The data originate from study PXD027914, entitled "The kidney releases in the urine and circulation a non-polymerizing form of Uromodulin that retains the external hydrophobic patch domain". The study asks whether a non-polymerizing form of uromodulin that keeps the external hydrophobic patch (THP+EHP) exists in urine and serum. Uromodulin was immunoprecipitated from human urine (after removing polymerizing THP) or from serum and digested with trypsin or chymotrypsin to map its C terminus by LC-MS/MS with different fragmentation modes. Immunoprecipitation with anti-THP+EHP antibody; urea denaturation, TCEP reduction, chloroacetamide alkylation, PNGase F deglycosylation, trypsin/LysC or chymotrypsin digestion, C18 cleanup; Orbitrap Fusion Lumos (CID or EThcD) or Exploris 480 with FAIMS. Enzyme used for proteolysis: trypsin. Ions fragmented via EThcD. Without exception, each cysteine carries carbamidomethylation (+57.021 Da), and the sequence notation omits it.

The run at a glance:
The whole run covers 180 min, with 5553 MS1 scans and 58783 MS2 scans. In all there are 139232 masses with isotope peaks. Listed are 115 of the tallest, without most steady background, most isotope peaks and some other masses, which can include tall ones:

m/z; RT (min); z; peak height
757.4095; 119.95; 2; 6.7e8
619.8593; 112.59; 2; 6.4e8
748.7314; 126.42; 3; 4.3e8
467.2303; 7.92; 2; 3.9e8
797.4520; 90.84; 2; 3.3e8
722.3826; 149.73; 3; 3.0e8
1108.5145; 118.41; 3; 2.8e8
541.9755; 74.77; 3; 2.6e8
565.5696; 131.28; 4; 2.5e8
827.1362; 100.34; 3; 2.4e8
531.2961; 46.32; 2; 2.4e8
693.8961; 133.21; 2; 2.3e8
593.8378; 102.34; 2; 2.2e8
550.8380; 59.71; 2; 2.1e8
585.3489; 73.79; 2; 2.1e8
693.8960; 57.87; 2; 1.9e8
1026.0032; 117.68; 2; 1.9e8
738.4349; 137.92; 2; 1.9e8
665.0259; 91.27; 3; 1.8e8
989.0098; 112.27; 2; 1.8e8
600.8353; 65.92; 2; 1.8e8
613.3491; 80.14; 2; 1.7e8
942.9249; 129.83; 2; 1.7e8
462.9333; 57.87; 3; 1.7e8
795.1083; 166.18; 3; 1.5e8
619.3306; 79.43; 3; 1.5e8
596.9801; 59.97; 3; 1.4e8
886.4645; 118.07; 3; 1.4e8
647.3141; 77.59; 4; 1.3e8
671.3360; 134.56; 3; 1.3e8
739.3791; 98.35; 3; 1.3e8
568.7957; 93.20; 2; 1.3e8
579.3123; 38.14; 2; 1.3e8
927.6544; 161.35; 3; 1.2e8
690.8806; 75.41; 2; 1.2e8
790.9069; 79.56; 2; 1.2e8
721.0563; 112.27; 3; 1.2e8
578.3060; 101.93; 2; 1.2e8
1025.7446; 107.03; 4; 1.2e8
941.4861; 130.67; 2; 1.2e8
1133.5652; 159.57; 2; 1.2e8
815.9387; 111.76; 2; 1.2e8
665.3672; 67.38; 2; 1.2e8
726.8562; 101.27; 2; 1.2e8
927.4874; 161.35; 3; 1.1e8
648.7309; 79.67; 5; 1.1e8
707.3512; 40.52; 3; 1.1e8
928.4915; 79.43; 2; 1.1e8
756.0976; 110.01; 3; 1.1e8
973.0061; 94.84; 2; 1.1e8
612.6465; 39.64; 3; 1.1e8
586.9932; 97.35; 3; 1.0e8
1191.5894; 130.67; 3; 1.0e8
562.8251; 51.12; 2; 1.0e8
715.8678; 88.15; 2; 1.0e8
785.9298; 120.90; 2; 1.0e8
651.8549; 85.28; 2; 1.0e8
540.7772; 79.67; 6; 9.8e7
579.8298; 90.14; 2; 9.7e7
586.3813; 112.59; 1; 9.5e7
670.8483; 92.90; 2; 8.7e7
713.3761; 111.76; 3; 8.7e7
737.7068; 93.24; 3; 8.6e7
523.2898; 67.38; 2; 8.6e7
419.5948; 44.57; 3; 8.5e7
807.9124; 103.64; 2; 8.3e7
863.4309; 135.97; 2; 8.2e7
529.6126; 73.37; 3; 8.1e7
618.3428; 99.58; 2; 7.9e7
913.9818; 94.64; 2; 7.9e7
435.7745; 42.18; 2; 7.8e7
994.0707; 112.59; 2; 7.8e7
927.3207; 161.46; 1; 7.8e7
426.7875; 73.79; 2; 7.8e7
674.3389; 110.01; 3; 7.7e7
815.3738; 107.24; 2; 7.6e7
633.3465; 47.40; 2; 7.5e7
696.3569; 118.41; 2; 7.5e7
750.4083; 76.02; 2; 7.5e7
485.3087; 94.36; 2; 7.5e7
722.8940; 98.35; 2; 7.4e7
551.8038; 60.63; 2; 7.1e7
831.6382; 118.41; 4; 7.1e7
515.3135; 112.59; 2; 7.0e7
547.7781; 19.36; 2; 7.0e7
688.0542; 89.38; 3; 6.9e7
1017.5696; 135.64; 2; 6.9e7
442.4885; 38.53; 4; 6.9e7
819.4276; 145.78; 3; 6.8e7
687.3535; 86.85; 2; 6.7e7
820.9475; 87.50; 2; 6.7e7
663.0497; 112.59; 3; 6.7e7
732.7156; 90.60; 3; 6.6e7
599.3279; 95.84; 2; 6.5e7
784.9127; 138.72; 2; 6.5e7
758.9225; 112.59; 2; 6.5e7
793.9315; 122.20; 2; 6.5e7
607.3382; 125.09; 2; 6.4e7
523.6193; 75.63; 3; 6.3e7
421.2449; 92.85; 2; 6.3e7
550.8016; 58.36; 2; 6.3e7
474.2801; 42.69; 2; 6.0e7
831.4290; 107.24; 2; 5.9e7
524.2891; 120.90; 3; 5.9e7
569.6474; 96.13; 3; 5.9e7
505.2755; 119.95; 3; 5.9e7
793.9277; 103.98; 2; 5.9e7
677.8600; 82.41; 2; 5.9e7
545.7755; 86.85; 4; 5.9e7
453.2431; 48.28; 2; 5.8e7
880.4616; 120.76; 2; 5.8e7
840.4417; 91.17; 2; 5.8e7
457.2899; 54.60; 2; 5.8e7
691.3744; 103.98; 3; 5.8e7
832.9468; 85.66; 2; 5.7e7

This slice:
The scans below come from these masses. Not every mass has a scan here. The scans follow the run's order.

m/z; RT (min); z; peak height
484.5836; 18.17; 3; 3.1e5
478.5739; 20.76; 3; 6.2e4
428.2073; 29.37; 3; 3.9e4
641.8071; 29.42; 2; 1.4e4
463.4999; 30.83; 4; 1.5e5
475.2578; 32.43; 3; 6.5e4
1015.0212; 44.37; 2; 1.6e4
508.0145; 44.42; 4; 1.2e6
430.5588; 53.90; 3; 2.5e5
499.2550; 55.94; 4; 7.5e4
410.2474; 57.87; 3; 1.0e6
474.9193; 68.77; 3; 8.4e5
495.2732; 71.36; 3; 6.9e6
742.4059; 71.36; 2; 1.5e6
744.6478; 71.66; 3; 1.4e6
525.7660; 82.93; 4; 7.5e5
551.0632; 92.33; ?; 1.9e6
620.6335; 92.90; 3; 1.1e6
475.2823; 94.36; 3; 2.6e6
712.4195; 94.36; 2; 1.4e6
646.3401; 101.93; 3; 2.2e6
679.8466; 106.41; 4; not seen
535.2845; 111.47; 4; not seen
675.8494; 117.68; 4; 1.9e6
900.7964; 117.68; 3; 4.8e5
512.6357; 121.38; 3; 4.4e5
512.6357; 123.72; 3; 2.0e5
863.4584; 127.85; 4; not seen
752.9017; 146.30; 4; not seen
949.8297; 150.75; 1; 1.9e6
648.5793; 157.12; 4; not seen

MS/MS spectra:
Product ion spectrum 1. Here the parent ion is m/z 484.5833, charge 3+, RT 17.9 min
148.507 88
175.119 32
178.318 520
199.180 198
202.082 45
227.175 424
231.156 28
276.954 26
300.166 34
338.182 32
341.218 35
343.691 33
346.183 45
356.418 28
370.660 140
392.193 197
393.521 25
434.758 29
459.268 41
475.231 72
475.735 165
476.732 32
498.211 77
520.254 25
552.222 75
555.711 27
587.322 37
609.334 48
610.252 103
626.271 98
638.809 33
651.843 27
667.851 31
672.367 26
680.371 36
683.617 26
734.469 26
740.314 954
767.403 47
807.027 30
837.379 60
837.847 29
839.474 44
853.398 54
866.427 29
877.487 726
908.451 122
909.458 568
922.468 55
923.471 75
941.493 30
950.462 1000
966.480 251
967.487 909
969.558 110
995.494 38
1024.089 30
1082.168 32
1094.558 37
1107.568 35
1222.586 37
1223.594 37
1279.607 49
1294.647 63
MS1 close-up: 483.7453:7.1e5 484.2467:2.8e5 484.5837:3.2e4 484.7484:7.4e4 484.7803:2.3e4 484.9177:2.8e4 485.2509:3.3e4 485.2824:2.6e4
ID: RGDLQAAEHVAER
Reliability: 0.90
Matched peaks: 175.119 (y1), 231.156 (c2), 346.183 (c3), 459.268 (c4), 587.322 (c5), 866.427 (z8), 995.494 (c9), 1094.558 (c10), 1107.568 (z10), 1222.586 (z11), 1223.594 (z11+H), 1279.607 (z12), 1294.647 (c12)
Likely co-fragmented peptide: LINQCYR, charge 2, m/z 483.75; its peaks: 227.175 (b2), 338.182 (y2), 341.218 (b3), 498.211 (y3), 626.271 (y4), 740.314 (y5), 853.398 (y6)

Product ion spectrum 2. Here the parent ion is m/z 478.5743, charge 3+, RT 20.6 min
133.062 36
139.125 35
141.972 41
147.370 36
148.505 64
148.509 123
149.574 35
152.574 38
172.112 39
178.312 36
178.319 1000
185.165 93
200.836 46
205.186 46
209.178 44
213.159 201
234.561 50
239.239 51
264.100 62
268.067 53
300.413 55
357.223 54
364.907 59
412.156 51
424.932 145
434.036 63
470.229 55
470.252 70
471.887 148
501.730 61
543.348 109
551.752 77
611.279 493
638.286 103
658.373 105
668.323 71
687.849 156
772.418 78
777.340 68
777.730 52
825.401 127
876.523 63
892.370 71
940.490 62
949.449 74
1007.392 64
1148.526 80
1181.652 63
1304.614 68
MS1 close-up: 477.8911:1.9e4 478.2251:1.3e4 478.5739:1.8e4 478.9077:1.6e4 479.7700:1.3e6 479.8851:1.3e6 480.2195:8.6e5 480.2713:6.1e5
ID: VLVVDDNDTCRK
Reliability: 0.99
Matched peaks: 185.165 (a2), 213.159 (b2), 543.348 (c5), 611.279 (y10 2+), 658.373 (c6), 772.418 (c7), 777.340 (z6), 892.370 (z7), 1007.392 (z8), 1148.526 (c10), 1304.614 (c11)

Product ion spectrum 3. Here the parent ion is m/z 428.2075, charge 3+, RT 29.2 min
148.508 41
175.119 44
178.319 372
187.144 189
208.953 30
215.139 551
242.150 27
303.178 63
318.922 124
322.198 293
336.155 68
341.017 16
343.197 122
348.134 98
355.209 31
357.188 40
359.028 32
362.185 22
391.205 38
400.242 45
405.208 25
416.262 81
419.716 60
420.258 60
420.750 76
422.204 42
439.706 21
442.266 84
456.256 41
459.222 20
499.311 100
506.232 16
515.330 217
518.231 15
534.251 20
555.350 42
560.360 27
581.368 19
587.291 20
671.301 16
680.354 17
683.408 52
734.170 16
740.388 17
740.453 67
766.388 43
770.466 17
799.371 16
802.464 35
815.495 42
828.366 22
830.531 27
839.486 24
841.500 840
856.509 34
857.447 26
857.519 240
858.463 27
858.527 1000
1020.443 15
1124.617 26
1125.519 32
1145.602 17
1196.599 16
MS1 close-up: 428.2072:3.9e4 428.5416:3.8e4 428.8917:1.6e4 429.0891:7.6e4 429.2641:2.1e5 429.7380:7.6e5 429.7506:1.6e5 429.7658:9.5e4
ID: SLHTFYETER
Reliability: 0.90
Matched peaks: 175.119 (y1), 355.209 (c3), 405.208 (y3), 422.204 (precursor-H2O 3+), 439.706 (b7 2+), 456.256 (c4), 518.231 (z4), 534.251 (y4), 766.388 (c6), 828.366 (z6), 1125.519 (c9)

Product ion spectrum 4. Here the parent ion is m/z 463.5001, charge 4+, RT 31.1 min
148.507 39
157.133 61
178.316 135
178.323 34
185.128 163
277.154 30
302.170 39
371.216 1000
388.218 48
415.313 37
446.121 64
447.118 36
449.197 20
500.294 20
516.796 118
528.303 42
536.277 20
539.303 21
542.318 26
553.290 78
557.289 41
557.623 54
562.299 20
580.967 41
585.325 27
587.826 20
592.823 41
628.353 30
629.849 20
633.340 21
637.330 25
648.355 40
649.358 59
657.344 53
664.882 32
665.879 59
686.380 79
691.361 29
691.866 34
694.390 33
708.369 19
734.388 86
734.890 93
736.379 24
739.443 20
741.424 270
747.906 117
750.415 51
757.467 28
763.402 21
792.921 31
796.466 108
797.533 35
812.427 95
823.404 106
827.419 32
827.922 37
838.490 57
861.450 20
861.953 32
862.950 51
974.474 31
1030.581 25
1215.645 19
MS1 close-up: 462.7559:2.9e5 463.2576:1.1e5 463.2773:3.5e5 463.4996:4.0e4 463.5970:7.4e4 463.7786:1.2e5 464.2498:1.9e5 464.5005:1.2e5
ID: unidentified

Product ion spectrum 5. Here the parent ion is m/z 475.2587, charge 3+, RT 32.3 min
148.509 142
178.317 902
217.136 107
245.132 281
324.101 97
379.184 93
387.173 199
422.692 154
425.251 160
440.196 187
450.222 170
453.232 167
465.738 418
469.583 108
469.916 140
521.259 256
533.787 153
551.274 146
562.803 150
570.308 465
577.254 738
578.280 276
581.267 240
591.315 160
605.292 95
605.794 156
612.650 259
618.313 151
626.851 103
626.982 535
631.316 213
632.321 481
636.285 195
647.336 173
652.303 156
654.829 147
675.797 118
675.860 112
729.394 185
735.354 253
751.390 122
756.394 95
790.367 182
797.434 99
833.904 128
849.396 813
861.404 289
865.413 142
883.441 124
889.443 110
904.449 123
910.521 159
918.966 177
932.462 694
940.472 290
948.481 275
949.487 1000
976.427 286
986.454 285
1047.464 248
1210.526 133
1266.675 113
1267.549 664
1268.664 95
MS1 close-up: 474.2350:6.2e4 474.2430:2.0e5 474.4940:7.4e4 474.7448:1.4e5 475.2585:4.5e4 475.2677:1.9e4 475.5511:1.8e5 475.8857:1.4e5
ID: GNIGRPGAGLCPVR
Reliability: 0.45
Alternative assignments: GNLGRPGAGLCPVR - 0.45
The sequence fits with Ile and with Leu.
Matched peaks (top candidate): 469.583 (precursor-NH3 3+), 469.916 (precursor-NH3 3+ isotope), 533.787 (z10 2+), 570.308 (y11 2+), 626.851 (y12 2+), 675.860 (z13 2+), 756.394 (z7), 797.434 (c9), 910.521 (c10), 1266.675 (c13)

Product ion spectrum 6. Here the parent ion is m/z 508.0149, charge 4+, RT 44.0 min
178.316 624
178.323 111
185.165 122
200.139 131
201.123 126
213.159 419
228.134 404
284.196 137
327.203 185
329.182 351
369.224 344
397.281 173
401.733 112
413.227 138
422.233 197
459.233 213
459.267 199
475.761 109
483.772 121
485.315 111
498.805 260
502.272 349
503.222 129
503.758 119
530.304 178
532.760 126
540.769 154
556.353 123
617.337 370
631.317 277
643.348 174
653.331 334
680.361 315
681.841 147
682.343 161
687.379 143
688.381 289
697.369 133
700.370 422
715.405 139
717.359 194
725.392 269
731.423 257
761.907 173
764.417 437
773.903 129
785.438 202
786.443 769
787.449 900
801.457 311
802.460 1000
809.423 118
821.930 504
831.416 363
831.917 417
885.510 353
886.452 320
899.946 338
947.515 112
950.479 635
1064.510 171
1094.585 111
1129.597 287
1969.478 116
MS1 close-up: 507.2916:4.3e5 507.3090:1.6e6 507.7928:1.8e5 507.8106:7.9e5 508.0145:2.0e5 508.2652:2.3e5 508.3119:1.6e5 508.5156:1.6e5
ID: ITHDIAGQLYGVNKDEQK
Reliability: 0.99
Matched peaks: 369.224 (c3), 459.233 (y8 2+), 483.772 (c9 2+), 503.222 (z4), 503.758 (precursor-NH3 4+), 532.760 (z9 2+), 540.769 (y9 2+), 631.317 (z5), 643.348 (c12 2+), 653.331 (z11 2+), 681.841 (z12 2+), 682.343 (z12 2+ isotope), 700.370 (c13 2+), 717.359 (z13 2+), 725.392 (c7), 764.417 (c14 2+), 773.903 (z14 2+), 821.930 (c15 2+), 831.416 (z15 2+), 831.917 (z15 2+ isotope), 886.452 (c16 2+), 899.946 (z16 2+), 950.479 (c17 2+), 1064.510 (z9), 1129.597 (c10)
Likely co-fragmented peptide: LVALSAGVQR, charge 2, m/z 507.31; its peaks: 213.159 (b2), 284.196 (b3), 397.281 (b4), 459.267 (y4), 530.304 (y5), 617.337 (y6), 801.457 (y8)

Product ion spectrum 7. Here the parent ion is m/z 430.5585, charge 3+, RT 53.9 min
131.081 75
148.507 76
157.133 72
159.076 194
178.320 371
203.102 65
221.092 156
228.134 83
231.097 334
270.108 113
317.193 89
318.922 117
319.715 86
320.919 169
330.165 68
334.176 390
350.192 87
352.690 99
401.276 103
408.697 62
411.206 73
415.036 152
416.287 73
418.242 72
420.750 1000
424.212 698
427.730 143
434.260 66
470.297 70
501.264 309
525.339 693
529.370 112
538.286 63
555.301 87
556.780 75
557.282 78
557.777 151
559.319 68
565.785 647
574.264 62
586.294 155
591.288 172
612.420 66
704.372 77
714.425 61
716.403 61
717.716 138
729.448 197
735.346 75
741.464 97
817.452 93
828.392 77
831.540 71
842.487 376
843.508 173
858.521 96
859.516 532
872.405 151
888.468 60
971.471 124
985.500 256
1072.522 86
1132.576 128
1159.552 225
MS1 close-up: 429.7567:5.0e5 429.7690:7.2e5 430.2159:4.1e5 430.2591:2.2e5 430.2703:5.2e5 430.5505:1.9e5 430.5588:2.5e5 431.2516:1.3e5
ID: NRDSILTEWR
Reliability: 0.90
Matched peaks: 350.192 (b6 2+), 352.690 (y5 2+), 574.264 (y4-NH3), 586.294 (b5), 591.288 (y4), 704.372 (y5), 716.403 (c6), 817.452 (y6), 888.468 (z7), 1132.576 (c9)

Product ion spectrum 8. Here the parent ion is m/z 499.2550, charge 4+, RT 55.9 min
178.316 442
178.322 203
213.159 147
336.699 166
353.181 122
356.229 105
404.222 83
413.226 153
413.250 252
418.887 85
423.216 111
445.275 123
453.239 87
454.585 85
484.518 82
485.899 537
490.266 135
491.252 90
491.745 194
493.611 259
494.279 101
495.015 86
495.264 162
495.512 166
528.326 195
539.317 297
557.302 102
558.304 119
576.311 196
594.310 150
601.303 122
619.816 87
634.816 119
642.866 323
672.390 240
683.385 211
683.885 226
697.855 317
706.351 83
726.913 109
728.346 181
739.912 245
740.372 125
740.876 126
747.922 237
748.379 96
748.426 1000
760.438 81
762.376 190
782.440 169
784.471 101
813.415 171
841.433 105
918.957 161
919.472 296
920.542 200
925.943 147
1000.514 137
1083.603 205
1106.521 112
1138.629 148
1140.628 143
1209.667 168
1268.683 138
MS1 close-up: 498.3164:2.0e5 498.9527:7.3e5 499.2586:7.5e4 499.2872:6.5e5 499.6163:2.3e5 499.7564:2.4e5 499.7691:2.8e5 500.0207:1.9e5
ID: KEPLAPEEQAHFEELAR
Reliability: 0.90
Matched peaks: 485.899 (y12 3+), 539.317 (b5), 601.303 (z5), 697.855 (c12 2+), 728.346 (y12 2+), 748.379 (z6), 762.376 (c13 2+), 782.440 (c7), 918.957 (c16 2+)

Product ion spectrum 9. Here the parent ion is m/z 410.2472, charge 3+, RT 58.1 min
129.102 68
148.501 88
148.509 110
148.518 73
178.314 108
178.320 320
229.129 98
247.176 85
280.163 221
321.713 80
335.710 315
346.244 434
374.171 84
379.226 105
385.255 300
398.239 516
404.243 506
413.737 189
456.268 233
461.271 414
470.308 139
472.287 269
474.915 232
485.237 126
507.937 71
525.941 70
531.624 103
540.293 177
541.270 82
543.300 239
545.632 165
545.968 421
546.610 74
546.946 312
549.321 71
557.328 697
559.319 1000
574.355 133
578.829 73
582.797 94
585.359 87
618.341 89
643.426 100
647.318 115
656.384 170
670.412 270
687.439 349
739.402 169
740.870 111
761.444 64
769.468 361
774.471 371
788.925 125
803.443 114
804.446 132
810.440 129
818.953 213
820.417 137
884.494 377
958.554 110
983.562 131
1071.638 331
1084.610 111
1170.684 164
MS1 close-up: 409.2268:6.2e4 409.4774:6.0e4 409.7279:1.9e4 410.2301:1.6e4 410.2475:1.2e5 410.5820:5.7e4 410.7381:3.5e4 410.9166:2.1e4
ID: KDLSILLAEAR
Reliability: 0.98
Matched peaks: 229.129 (y2-NH3), 280.163 (y5 2+), 335.710 (b6 2+), 404.243 (precursor-H2O 3+), 461.271 (c4), 543.300 (z5), 557.328 (b5), 559.319 (y5), 574.355 (c5), 656.384 (z6), 670.412 (b6), 687.439 (c6), 769.468 (z7), 1071.638 (c10), 1084.610 (z10)

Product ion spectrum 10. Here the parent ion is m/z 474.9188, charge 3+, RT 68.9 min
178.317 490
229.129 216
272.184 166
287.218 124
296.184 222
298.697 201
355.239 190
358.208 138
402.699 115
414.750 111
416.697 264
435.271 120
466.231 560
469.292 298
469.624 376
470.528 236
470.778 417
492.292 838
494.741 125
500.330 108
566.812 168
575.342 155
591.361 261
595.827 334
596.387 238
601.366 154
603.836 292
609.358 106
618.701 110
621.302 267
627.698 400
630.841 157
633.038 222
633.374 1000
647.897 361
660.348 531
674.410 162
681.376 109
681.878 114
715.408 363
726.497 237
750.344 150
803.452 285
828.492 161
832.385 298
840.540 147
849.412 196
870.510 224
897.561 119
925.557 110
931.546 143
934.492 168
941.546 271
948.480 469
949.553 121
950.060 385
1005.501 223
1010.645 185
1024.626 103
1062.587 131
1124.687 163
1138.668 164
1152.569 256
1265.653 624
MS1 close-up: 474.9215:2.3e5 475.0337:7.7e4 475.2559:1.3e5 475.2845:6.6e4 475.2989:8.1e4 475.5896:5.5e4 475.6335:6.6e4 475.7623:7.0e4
ID: SEQMKEVVGFLR
Reliability: 0.99
Matched peaks: 272.184 (z2), 296.184 (y5 2+), 416.697 (b7 2+), 435.271 (y3), 466.231 (b8 2+), 492.292 (y4), 494.741 (b9 2+), 575.342 (z5), 591.361 (y5), 595.827 (z10 2+), 603.836 (y10 2+), 621.302 (c5), 660.348 (z11 2+), 674.410 (z6), 750.344 (c6), 803.452 (z7), 832.385 (b7), 849.412 (c7), 931.546 (z8), 948.480 (c8), 1005.501 (c9), 1062.587 (z9), 1152.569 (c10), 1265.653 (c11)
Likely co-fragmented peptide: LRNVIINGINIGK, charge 3, m/z 475.30; its peaks: 596.387 (b5), 601.366 (y6), 715.408 (y7), 828.492 (y8)

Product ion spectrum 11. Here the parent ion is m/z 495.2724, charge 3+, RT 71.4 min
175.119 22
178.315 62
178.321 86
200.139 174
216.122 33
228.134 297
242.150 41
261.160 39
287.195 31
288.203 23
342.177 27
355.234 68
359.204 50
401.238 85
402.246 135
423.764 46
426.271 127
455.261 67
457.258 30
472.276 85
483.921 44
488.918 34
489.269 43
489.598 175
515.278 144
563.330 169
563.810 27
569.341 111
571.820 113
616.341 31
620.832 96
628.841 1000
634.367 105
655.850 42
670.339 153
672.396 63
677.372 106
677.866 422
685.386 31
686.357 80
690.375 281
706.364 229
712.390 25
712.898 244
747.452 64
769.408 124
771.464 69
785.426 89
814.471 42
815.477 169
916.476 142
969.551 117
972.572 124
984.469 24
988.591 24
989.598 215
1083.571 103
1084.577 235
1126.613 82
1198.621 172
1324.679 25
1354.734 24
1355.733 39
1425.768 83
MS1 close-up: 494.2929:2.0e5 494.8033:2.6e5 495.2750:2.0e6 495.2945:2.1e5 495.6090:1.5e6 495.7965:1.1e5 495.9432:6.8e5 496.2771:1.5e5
ID: NLNIPFVGPDNRK
Reliability: 0.99
Matched peaks: 200.139 (a2), 228.134 (b2), 287.195 (z2), 342.177 (b3), 359.204 (c3), 401.238 (z3), 402.246 (z3+H), 455.261 (b4), 457.258 (y12 3+), 489.269 (precursor-H2O 3+), 489.598 (precursor-NH3 3+), 515.278 (y9 2+), 563.810 (z10 2+), 569.341 (c5), 571.820 (y10 2+), 620.832 (z11 2+), 628.841 (y11 2+), 670.339 (z6), 677.372 (z12 2+), 677.866 (c12 2+), 685.386 (y12 2+), 686.357 (y6), 769.408 (z7), 785.426 (y7), 814.471 (c7-H), 815.477 (c7), 916.476 (z8), 969.551 (c9), 1083.571 (c10-H), 1084.577 (c10), 1126.613 (z10), 1198.621 (c11), 1354.734 (c12), 1355.733 (c12 isotope)
Likely co-fragmented peptide: AAVLAGAFIR, charge 2, m/z 494.80; its peaks: 175.119 (y1), 242.150 (b3), 288.203 (y2), 355.234 (b4), 426.271 (b5), 563.330 (y5), 634.367 (y6), 747.452 (y7)

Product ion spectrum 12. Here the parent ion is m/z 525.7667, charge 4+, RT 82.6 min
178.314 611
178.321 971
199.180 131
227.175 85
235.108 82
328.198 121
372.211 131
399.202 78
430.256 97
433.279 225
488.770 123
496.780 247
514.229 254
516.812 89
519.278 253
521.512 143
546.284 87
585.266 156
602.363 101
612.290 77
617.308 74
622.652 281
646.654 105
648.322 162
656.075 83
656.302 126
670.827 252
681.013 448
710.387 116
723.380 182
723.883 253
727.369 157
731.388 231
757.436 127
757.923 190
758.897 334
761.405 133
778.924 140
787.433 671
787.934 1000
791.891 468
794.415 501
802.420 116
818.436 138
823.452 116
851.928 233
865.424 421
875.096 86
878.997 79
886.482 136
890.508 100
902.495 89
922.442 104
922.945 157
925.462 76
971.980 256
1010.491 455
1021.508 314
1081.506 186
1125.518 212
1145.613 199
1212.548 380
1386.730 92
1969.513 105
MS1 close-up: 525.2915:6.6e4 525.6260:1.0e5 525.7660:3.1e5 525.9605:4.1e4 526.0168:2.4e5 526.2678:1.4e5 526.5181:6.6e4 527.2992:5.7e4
ID: FSFDAAKPEDSKIEFNVR
Reliability: 0.99
Matched peaks: 235.108 (b2), 372.211 (z3), 399.202 (c3), 488.770 (z8 2+), 496.780 (y8 2+), 514.229 (c4), 519.278 (z4), 521.512 (precursor-NH3 4+), 546.284 (z9 2+), 585.266 (c5), 617.308 (z16 3+), 622.652 (y16 3+), 648.322 (z5), 656.302 (c6), 670.827 (c12 2+), 723.380 (z12 2+), 723.883 (z12 2+ isotope), 727.369 (c13 2+), 731.388 (y12 2+), 758.897 (z13 2+), 761.405 (z6), 791.891 (c14 2+), 794.415 (z14 2+), 802.420 (y14 2+), 851.928 (z15 2+), 865.424 (c15 2+), 890.508 (z7+H), 922.442 (c16 2+), 922.945 (c16 2+ isotope), 925.462 (z16 2+), 971.980 (c17 2+), 1010.491 (c9), 1125.518 (c10), 1212.548 (c11)

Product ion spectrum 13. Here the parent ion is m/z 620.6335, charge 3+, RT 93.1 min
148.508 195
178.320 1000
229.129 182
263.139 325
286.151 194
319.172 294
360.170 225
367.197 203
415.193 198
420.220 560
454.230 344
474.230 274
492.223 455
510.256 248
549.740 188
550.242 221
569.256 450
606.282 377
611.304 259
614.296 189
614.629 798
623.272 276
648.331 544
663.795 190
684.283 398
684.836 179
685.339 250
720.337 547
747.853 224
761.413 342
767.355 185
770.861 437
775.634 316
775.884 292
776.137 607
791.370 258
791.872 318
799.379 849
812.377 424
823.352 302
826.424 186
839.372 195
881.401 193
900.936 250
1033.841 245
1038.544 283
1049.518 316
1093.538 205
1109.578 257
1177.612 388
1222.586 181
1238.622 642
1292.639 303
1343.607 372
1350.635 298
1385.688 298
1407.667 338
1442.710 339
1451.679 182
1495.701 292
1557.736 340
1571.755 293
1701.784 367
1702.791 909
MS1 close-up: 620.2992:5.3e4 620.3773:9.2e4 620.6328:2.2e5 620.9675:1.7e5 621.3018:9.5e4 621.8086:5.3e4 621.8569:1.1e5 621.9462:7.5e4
ID: VYSSDDKLIAEFGEMR
Reliability: 0.99
Matched peaks: 263.139 (b2), 367.197 (c3), 454.230 (c4), 492.223 (y4), 569.256 (c5), 611.304 (b11 2+), 614.629 (precursor-H2O 3+), 623.272 (z5), 684.283 (c6), 684.836 (b12 2+), 685.339 (b12 2+ isotope), 747.853 (z13 2+), 791.370 (z14 2+), 791.872 (z14 2+ isotope), 799.379 (y14 2+), 812.377 (c7), 823.352 (z7), 839.372 (y7), 1038.544 (c9), 1049.518 (z9), 1109.578 (c10), 1177.612 (z10), 1238.622 (c11), 1292.639 (z11), 1385.688 (c12), 1407.667 (z12), 1442.710 (c13), 1495.701 (z13+H), 1571.755 (c14), 1701.784 (c15-H), 1702.791 (c15)

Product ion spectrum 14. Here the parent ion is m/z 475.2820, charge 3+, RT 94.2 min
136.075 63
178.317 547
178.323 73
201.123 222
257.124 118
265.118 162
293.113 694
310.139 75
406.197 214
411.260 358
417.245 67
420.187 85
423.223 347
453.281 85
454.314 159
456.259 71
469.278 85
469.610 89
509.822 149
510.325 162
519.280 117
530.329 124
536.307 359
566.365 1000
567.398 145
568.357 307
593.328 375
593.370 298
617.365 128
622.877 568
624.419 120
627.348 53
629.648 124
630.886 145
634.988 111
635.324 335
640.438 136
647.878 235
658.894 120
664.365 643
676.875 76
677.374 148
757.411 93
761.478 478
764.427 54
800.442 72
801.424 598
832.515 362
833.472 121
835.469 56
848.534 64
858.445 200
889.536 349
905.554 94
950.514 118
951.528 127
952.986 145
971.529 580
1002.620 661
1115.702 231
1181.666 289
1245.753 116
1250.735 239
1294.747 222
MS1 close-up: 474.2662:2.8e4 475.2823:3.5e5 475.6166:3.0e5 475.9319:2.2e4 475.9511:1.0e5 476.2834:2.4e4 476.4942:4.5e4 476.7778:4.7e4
ID: YEILGAHGILPLK
Reliability: 0.99
Matched peaks: 136.075 (imm(Y)), 265.118 (a2), 293.113 (b2), 310.139 (c2), 406.197 (b3), 423.223 (c3), 453.281 (y9 2+), 454.314 (z4), 469.278 (precursor-H2O 3+), 469.610 (precursor-NH3 3+), 509.822 (y10 2+), 510.325 (y10 2+ isotope), 519.280 (b4), 536.307 (c4), 566.365 (y11 2+), 567.398 (z5), 593.328 (c5), 622.877 (z12 2+), 624.419 (z6), 630.886 (y12 2+), 640.438 (y6), 647.878 (c12 2+), 664.365 (c6), 761.478 (z7), 801.424 (c7), 832.515 (z8), 848.534 (y8), 858.445 (c8), 889.536 (z9), 905.554 (y9), 971.529 (c9), 1002.620 (z10), 1115.702 (z11), 1181.666 (c11), 1245.753 (z12+H), 1294.747 (c12)

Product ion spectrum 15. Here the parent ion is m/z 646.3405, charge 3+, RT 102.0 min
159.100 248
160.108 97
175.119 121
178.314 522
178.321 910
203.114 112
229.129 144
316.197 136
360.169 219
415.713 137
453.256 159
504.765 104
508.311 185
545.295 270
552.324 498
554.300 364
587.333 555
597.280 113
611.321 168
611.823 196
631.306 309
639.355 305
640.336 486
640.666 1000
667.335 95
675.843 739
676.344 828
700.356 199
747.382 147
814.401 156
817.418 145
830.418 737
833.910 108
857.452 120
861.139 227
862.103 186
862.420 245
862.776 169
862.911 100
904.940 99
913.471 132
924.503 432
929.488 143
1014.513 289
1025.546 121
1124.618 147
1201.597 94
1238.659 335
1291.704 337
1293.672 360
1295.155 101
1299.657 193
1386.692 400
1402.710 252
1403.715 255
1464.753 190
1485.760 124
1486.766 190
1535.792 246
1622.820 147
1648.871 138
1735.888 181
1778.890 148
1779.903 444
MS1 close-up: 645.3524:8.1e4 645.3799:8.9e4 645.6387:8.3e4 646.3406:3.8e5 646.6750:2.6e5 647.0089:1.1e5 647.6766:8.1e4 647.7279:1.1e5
ID: QGLHVSVWTVNEPALMR
Reliability: 0.99
Matched peaks: 159.100 (z1), 175.119 (y1), 203.114 (c2), 316.197 (c3), 415.713 (y7 2+), 453.256 (c4), 504.765 (b9 2+), 545.295 (b10-H2O 2+), 552.324 (c5), 554.300 (b10 2+), 587.333 (y5), 611.321 (b11 2+), 611.823 (b11 2+ isotope), 639.355 (c6), 640.336 (precursor-H2O 3+), 640.666 (precursor-NH3 3+), 667.335 (b12-NH3 2+), 675.843 (b12 2+), 676.344 (b12 2+ isotope), 700.356 (z6), 814.401 (z7), 830.418 (y7), 913.471 (z8), 924.503 (c8), 929.488 (y8), 1014.513 (z9), 1025.546 (c9), 1124.618 (c10), 1201.597 (z10+H), 1238.659 (c11), 1299.657 (z11), 1386.692 (z12), 1402.710 (y12), 1403.715 (y12 isotope), 1464.753 (c13), 1485.760 (z13), 1486.766 (z13+H), 1535.792 (c14), 1622.820 (z14), 1648.871 (c15), 1735.888 (z15), 1779.903 (c16)

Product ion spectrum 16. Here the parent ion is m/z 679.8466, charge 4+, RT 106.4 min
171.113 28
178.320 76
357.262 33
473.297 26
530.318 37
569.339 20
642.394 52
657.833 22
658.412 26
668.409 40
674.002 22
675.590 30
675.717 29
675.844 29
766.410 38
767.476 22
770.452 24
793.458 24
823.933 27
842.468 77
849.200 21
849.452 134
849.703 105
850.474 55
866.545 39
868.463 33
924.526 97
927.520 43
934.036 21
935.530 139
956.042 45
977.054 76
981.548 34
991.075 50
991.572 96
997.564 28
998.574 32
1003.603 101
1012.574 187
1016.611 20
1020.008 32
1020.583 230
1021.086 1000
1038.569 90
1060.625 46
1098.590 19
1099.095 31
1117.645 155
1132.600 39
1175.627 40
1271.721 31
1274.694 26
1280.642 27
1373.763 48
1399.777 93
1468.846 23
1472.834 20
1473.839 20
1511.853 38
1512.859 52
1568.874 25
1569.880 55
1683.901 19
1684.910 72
ID: QTCDEVLKELGIKNDPQLELAM(+15.99)R
Reliability: 0.60
Alternative assignments: something unlisted - 0.40
Matched peaks: 657.833 (z11 2+), 675.590 (precursor-NH3 4+), 675.844 (precursor-NH3 4+ isotope), 766.410 (c13 2+), 1098.590 (z19 2+), 1099.095 (z19 2+ isotope)

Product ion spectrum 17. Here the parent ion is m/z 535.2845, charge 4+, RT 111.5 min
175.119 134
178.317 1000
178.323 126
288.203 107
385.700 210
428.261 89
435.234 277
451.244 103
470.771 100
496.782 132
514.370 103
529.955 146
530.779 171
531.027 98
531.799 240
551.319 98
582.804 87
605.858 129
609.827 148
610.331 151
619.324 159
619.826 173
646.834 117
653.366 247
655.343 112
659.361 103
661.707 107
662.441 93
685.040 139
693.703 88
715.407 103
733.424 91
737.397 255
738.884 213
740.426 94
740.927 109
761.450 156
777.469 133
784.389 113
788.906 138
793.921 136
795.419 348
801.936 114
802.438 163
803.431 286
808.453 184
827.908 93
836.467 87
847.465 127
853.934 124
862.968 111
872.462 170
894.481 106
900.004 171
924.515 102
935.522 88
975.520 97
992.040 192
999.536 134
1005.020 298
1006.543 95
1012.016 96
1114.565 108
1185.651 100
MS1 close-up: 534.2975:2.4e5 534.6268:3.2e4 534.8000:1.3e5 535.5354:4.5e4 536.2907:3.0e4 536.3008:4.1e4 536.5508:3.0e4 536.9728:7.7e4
ID: VAVFEGLNAGDKDFSSIIQK
Reliability: 0.50
Alternative assignments: VAVFEGINAGDKDFSSIIQK - 0.50
The sequence fits with Ile and with Leu.
Matched peaks (top candidate): 530.779 (precursor-H2O 4+), 531.027 (precursor-NH3 4+), 582.804 (z10 2+), 609.827 (c12 2+), 610.331 (c12 2+ isotope), 619.324 (y11 2+), 619.826 (y11 2+ isotope), 646.834 (z12 2+), 733.424 (c7), 784.389 (c15 2+), 788.906 (z15 2+), 827.908 (c16 2+), 847.465 (c8), 975.520 (c10), 1005.020 (c19 2+), 1012.016 (z19 2+)

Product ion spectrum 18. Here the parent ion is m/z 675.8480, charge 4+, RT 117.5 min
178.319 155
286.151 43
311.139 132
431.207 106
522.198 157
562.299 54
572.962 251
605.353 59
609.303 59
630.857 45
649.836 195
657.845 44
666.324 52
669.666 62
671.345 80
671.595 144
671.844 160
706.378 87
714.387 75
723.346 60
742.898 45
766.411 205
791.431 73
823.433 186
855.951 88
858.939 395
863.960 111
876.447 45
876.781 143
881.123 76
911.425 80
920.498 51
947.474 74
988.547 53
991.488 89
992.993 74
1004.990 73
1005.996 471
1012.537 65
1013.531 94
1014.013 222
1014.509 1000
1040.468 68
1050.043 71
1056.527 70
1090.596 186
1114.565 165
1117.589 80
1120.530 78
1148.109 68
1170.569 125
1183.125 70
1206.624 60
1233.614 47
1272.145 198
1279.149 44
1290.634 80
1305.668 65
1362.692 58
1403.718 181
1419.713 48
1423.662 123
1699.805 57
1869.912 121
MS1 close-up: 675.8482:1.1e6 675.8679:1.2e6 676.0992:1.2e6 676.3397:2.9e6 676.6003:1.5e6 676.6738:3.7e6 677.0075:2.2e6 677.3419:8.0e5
ID: QTCDEVLKELGIKNDPQLELAMR
Reliability: 0.99
Matched peaks: 522.198 (c4), 649.836 (z11 2+), 657.845 (y11 2+), 671.345 (precursor-H2O 4+), 671.595 (precursor-NH3 4+), 671.844 (precursor-NH3 4+ isotope), 706.378 (z12 2+), 714.387 (y12 2+), 742.898 (y13 2+), 766.411 (c13 2+), 791.431 (z14 2+), 823.433 (c14 2+), 855.951 (z15 2+), 863.960 (y15 2+), 991.488 (c8), 1050.043 (c18 2+), 1056.527 (z9), 1090.596 (z19 2+), 1114.565 (c19 2+), 1120.530 (c9), 1148.109 (z20 2+), 1170.569 (z10), 1206.624 (c21 2+), 1233.614 (c10), 1272.145 (c22 2+), 1290.634 (c11), 1403.718 (c12)

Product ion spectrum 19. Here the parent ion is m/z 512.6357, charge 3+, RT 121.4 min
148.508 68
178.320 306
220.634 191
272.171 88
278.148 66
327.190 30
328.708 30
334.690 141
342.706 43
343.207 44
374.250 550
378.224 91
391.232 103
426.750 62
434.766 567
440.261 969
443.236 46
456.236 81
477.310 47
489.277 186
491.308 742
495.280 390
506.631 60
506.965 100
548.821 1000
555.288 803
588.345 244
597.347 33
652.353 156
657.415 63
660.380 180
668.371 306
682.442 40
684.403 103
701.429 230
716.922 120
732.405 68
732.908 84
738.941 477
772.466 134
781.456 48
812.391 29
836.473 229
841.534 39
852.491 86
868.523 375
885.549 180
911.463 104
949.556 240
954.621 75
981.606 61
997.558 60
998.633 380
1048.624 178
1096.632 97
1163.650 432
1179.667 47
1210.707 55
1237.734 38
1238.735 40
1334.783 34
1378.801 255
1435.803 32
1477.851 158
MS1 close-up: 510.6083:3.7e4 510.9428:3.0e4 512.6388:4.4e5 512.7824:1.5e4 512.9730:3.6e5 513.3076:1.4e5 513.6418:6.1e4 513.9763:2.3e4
ID: SLRDVIAILDPAPR
Reliability: 0.99
Matched peaks: 220.634 (y4 2+), 272.171 (y2), 278.148 (y5 2+), 327.190 (z3), 334.690 (y6 2+), 342.706 (b6 2+), 343.207 (y3), 374.250 (c3), 378.224 (b7 2+), 391.232 (y7 2+), 426.750 (y8 2+), 434.766 (b8 2+), 440.261 (y4), 489.277 (c4), 491.308 (b9 2+), 506.631 (precursor-H2O 3+), 506.965 (precursor-H2O 3+ isotope), 548.821 (b10 2+), 555.288 (y5), 588.345 (c5), 597.347 (b11 2+), 652.353 (z6), 660.380 (z12 2+), 668.371 (y6), 684.403 (b6), 701.429 (c6), 716.922 (z13 2+), 772.466 (c7), 781.456 (y7), 836.473 (z8), 852.491 (y8), 868.523 (b8), 885.549 (c8), 949.556 (z9), 981.606 (b9), 998.633 (c9), 1048.624 (z10), 1096.632 (b10), 1163.650 (z11), 1179.667 (y11), 1210.707 (c11), 1378.801 (c13)

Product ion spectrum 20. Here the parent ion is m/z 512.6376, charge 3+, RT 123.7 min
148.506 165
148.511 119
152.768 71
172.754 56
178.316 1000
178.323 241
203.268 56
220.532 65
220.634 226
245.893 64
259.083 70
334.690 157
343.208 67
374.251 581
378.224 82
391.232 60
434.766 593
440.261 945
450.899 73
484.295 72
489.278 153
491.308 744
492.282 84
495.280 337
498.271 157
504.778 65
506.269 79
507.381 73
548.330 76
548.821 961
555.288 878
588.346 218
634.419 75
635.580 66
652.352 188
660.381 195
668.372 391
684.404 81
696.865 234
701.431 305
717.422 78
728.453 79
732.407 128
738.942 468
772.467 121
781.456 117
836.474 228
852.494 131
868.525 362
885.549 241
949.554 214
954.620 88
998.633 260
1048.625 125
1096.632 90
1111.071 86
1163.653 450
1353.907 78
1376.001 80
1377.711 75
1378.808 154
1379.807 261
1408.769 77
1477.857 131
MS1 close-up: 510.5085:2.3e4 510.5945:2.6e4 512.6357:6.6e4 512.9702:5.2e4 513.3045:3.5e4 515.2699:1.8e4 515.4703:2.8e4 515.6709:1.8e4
The same precursor as scan 19, but 2 min later. Shared peaks include that scan's y7 2+, y8, z6, z8, z9, z10, z11 and z12 2+.
ID: SLRDVIAILDPAPR
Reliability: 0.99
Matched peaks: 220.634 (y4 2+), 334.690 (y6 2+), 343.208 (y3), 374.251 (c3), 378.224 (b7 2+), 391.232 (y7 2+), 434.766 (b8 2+), 440.261 (y4), 489.278 (c4), 491.308 (b9 2+), 548.821 (b10 2+), 555.288 (y5), 588.346 (c5), 652.352 (z6), 660.381 (z12 2+), 668.372 (y6), 684.404 (b6), 701.431 (c6), 772.467 (c7), 781.456 (y7), 836.474 (z8), 852.494 (y8), 868.525 (b8), 885.549 (c8), 949.554 (z9), 998.633 (c9), 1048.625 (z10), 1096.632 (b10), 1163.653 (z11), 1378.808 (c13)

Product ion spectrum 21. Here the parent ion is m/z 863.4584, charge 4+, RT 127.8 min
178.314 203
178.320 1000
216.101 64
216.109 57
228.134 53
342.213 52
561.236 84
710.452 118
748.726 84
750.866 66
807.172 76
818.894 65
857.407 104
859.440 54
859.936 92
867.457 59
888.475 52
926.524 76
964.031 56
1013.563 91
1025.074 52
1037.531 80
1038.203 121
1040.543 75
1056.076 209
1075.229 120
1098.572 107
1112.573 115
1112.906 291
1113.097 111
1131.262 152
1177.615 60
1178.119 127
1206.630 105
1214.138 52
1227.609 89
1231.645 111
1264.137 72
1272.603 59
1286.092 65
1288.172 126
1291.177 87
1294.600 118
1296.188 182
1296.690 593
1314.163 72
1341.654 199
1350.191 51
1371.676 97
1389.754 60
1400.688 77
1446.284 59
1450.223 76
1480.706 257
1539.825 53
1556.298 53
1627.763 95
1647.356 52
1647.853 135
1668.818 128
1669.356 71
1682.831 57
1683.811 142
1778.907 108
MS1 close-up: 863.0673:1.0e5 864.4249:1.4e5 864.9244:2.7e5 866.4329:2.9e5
ID: VQPLVLGDTDGDNTVIKEGLVAGDRVVLEGTDR
Reliability: 0.90
Matched peaks: 216.101 (y4-NH3 2+), 228.134 (b2), 342.213 (c3), 561.236 (z5), 888.475 (y8), 964.031 (y18 2+), 1013.563 (y19 2+), 1037.531 (z30 3+), 1056.076 (z20 2+), 1075.229 (y31 3+), 1098.572 (c32 3+), 1112.573 (c11), 1113.097 (z21 2+), 1227.609 (c12), 1341.654 (c13), 1389.754 (c27 2+), 1446.284 (c28 2+), 1539.825 (y15-NH3), 1647.356 (c32 2+), 1647.853 (c32 2+ isotope)

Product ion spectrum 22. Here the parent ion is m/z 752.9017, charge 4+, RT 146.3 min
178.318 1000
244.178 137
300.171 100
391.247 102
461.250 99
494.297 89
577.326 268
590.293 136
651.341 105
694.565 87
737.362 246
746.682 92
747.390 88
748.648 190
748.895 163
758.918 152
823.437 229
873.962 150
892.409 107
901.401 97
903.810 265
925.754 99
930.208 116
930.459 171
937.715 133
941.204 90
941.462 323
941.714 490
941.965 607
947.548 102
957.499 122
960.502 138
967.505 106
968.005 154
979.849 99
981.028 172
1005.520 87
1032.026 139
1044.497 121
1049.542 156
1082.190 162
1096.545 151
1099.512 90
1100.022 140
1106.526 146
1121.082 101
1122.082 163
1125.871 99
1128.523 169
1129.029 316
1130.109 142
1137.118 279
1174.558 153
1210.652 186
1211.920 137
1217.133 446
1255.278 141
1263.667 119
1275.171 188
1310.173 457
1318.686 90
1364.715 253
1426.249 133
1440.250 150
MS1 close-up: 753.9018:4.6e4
ID: WIGSEFKPSTLTEAQQLEELKWFIK
Reliability: 0.99
Matched peaks: 244.178 (z2), 300.171 (b2), 391.247 (z3), 461.250 (c4), 577.326 (z4), 590.293 (c5), 737.362 (c6), 747.390 (c13 2+), 748.648 (precursor-NH3 4+), 748.895 (precursor-NH3 4+ isotope), 758.918 (z12 2+), 823.437 (z13 2+), 873.962 (z14 2+), 903.810 (y23 3+), 947.548 (z7), 960.502 (c24 3+), 967.505 (c17 2+), 968.005 (c17 2+ isotope), 981.028 (z16 2+), 1032.026 (c18 2+), 1049.542 (c9), 1096.545 (c19 2+), 1137.118 (z19 2+), 1210.652 (z20 2+), 1217.133 (c21 2+), 1263.667 (c11), 1275.171 (z21 2+), 1310.173 (c22 2+), 1318.686 (z22 2+), 1364.715 (c12), 1440.250 (c24 2+)

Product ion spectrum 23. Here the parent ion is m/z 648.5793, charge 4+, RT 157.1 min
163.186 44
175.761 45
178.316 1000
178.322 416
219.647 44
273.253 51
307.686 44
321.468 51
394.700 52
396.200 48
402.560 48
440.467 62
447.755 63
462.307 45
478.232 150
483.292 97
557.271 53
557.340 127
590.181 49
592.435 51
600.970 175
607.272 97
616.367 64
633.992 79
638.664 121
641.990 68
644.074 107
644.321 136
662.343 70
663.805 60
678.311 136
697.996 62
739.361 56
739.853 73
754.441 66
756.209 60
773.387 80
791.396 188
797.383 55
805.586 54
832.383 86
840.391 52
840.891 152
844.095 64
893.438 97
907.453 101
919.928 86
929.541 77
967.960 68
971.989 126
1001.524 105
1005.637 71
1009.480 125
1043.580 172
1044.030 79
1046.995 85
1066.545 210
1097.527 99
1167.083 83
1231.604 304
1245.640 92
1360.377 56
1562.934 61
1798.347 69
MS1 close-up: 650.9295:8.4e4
ID: AIAQVGTISANSDSSIGDIIAEAMEK
Reliability: 0.90
Matched peaks: 396.200 (y7 2+), 478.232 (y4), 483.292 (b5), 557.340 (c6), 607.272 (y5), 644.074 (precursor-H2O 4+), 644.321 (precursor-NH3 4+), 678.311 (y6), 739.853 (y14 2+), 754.441 (b8), 773.387 (y7-H2O), 791.396 (y7), 832.383 (z16 2+), 840.391 (y16 2+), 929.541 (c10), 967.960 (z19 2+), 1043.580 (c11), 1046.995 (z21 2+), 1245.640 (c13)

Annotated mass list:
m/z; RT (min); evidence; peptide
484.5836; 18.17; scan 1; RGDLQAAEHVAER
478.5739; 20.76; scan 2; VLVVDDNDTCRK
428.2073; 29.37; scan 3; SLHTFYETER
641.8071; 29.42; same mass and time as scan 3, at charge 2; SLHTFYETER
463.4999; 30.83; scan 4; not assigned
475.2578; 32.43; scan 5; GNIGRPGAGLCPVR (I or L uncertain)
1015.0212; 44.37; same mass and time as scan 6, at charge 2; ITHDIAGQLYGVNKDEQK
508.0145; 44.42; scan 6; ITHDIAGQLYGVNKDEQK
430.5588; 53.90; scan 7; NRDSILTEWR
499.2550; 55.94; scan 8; KEPLAPEEQAHFEELAR
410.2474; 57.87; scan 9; KDLSILLAEAR
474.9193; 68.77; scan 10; SEQMKEVVGFLR
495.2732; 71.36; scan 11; NLNIPFVGPDNRK
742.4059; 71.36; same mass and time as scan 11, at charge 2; NLNIPFVGPDNRK
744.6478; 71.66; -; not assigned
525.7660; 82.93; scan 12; FSFDAAKPEDSKIEFNVR
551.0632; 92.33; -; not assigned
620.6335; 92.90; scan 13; VYSSDDKLIAEFGEMR
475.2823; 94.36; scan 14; YEILGAHGILPLK
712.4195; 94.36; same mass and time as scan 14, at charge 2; YEILGAHGILPLK
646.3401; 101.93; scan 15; QGLHVSVWTVNEPALMR
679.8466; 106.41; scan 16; QTCDEVLKELGIKNDPQLELAM(+15.99)R (uncertain)
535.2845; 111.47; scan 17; VAVFEGLNAGDKDFSSIIQK (I or L uncertain)
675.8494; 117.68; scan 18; QTCDEVLKELGIKNDPQLELAMR
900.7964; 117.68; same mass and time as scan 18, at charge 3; QTCDEVLKELGIKNDPQLELAMR
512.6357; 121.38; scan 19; SLRDVIAILDPAPR
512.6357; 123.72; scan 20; SLRDVIAILDPAPR
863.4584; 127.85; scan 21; VQPLVLGDTDGDNTVIKEGLVAGDRVVLEGTDR
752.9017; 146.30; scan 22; WIGSEFKPSTLTEAQQLEELKWFIK
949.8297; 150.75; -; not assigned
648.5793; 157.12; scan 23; AIAQVGTISANSDSSIGDIIAEAMEK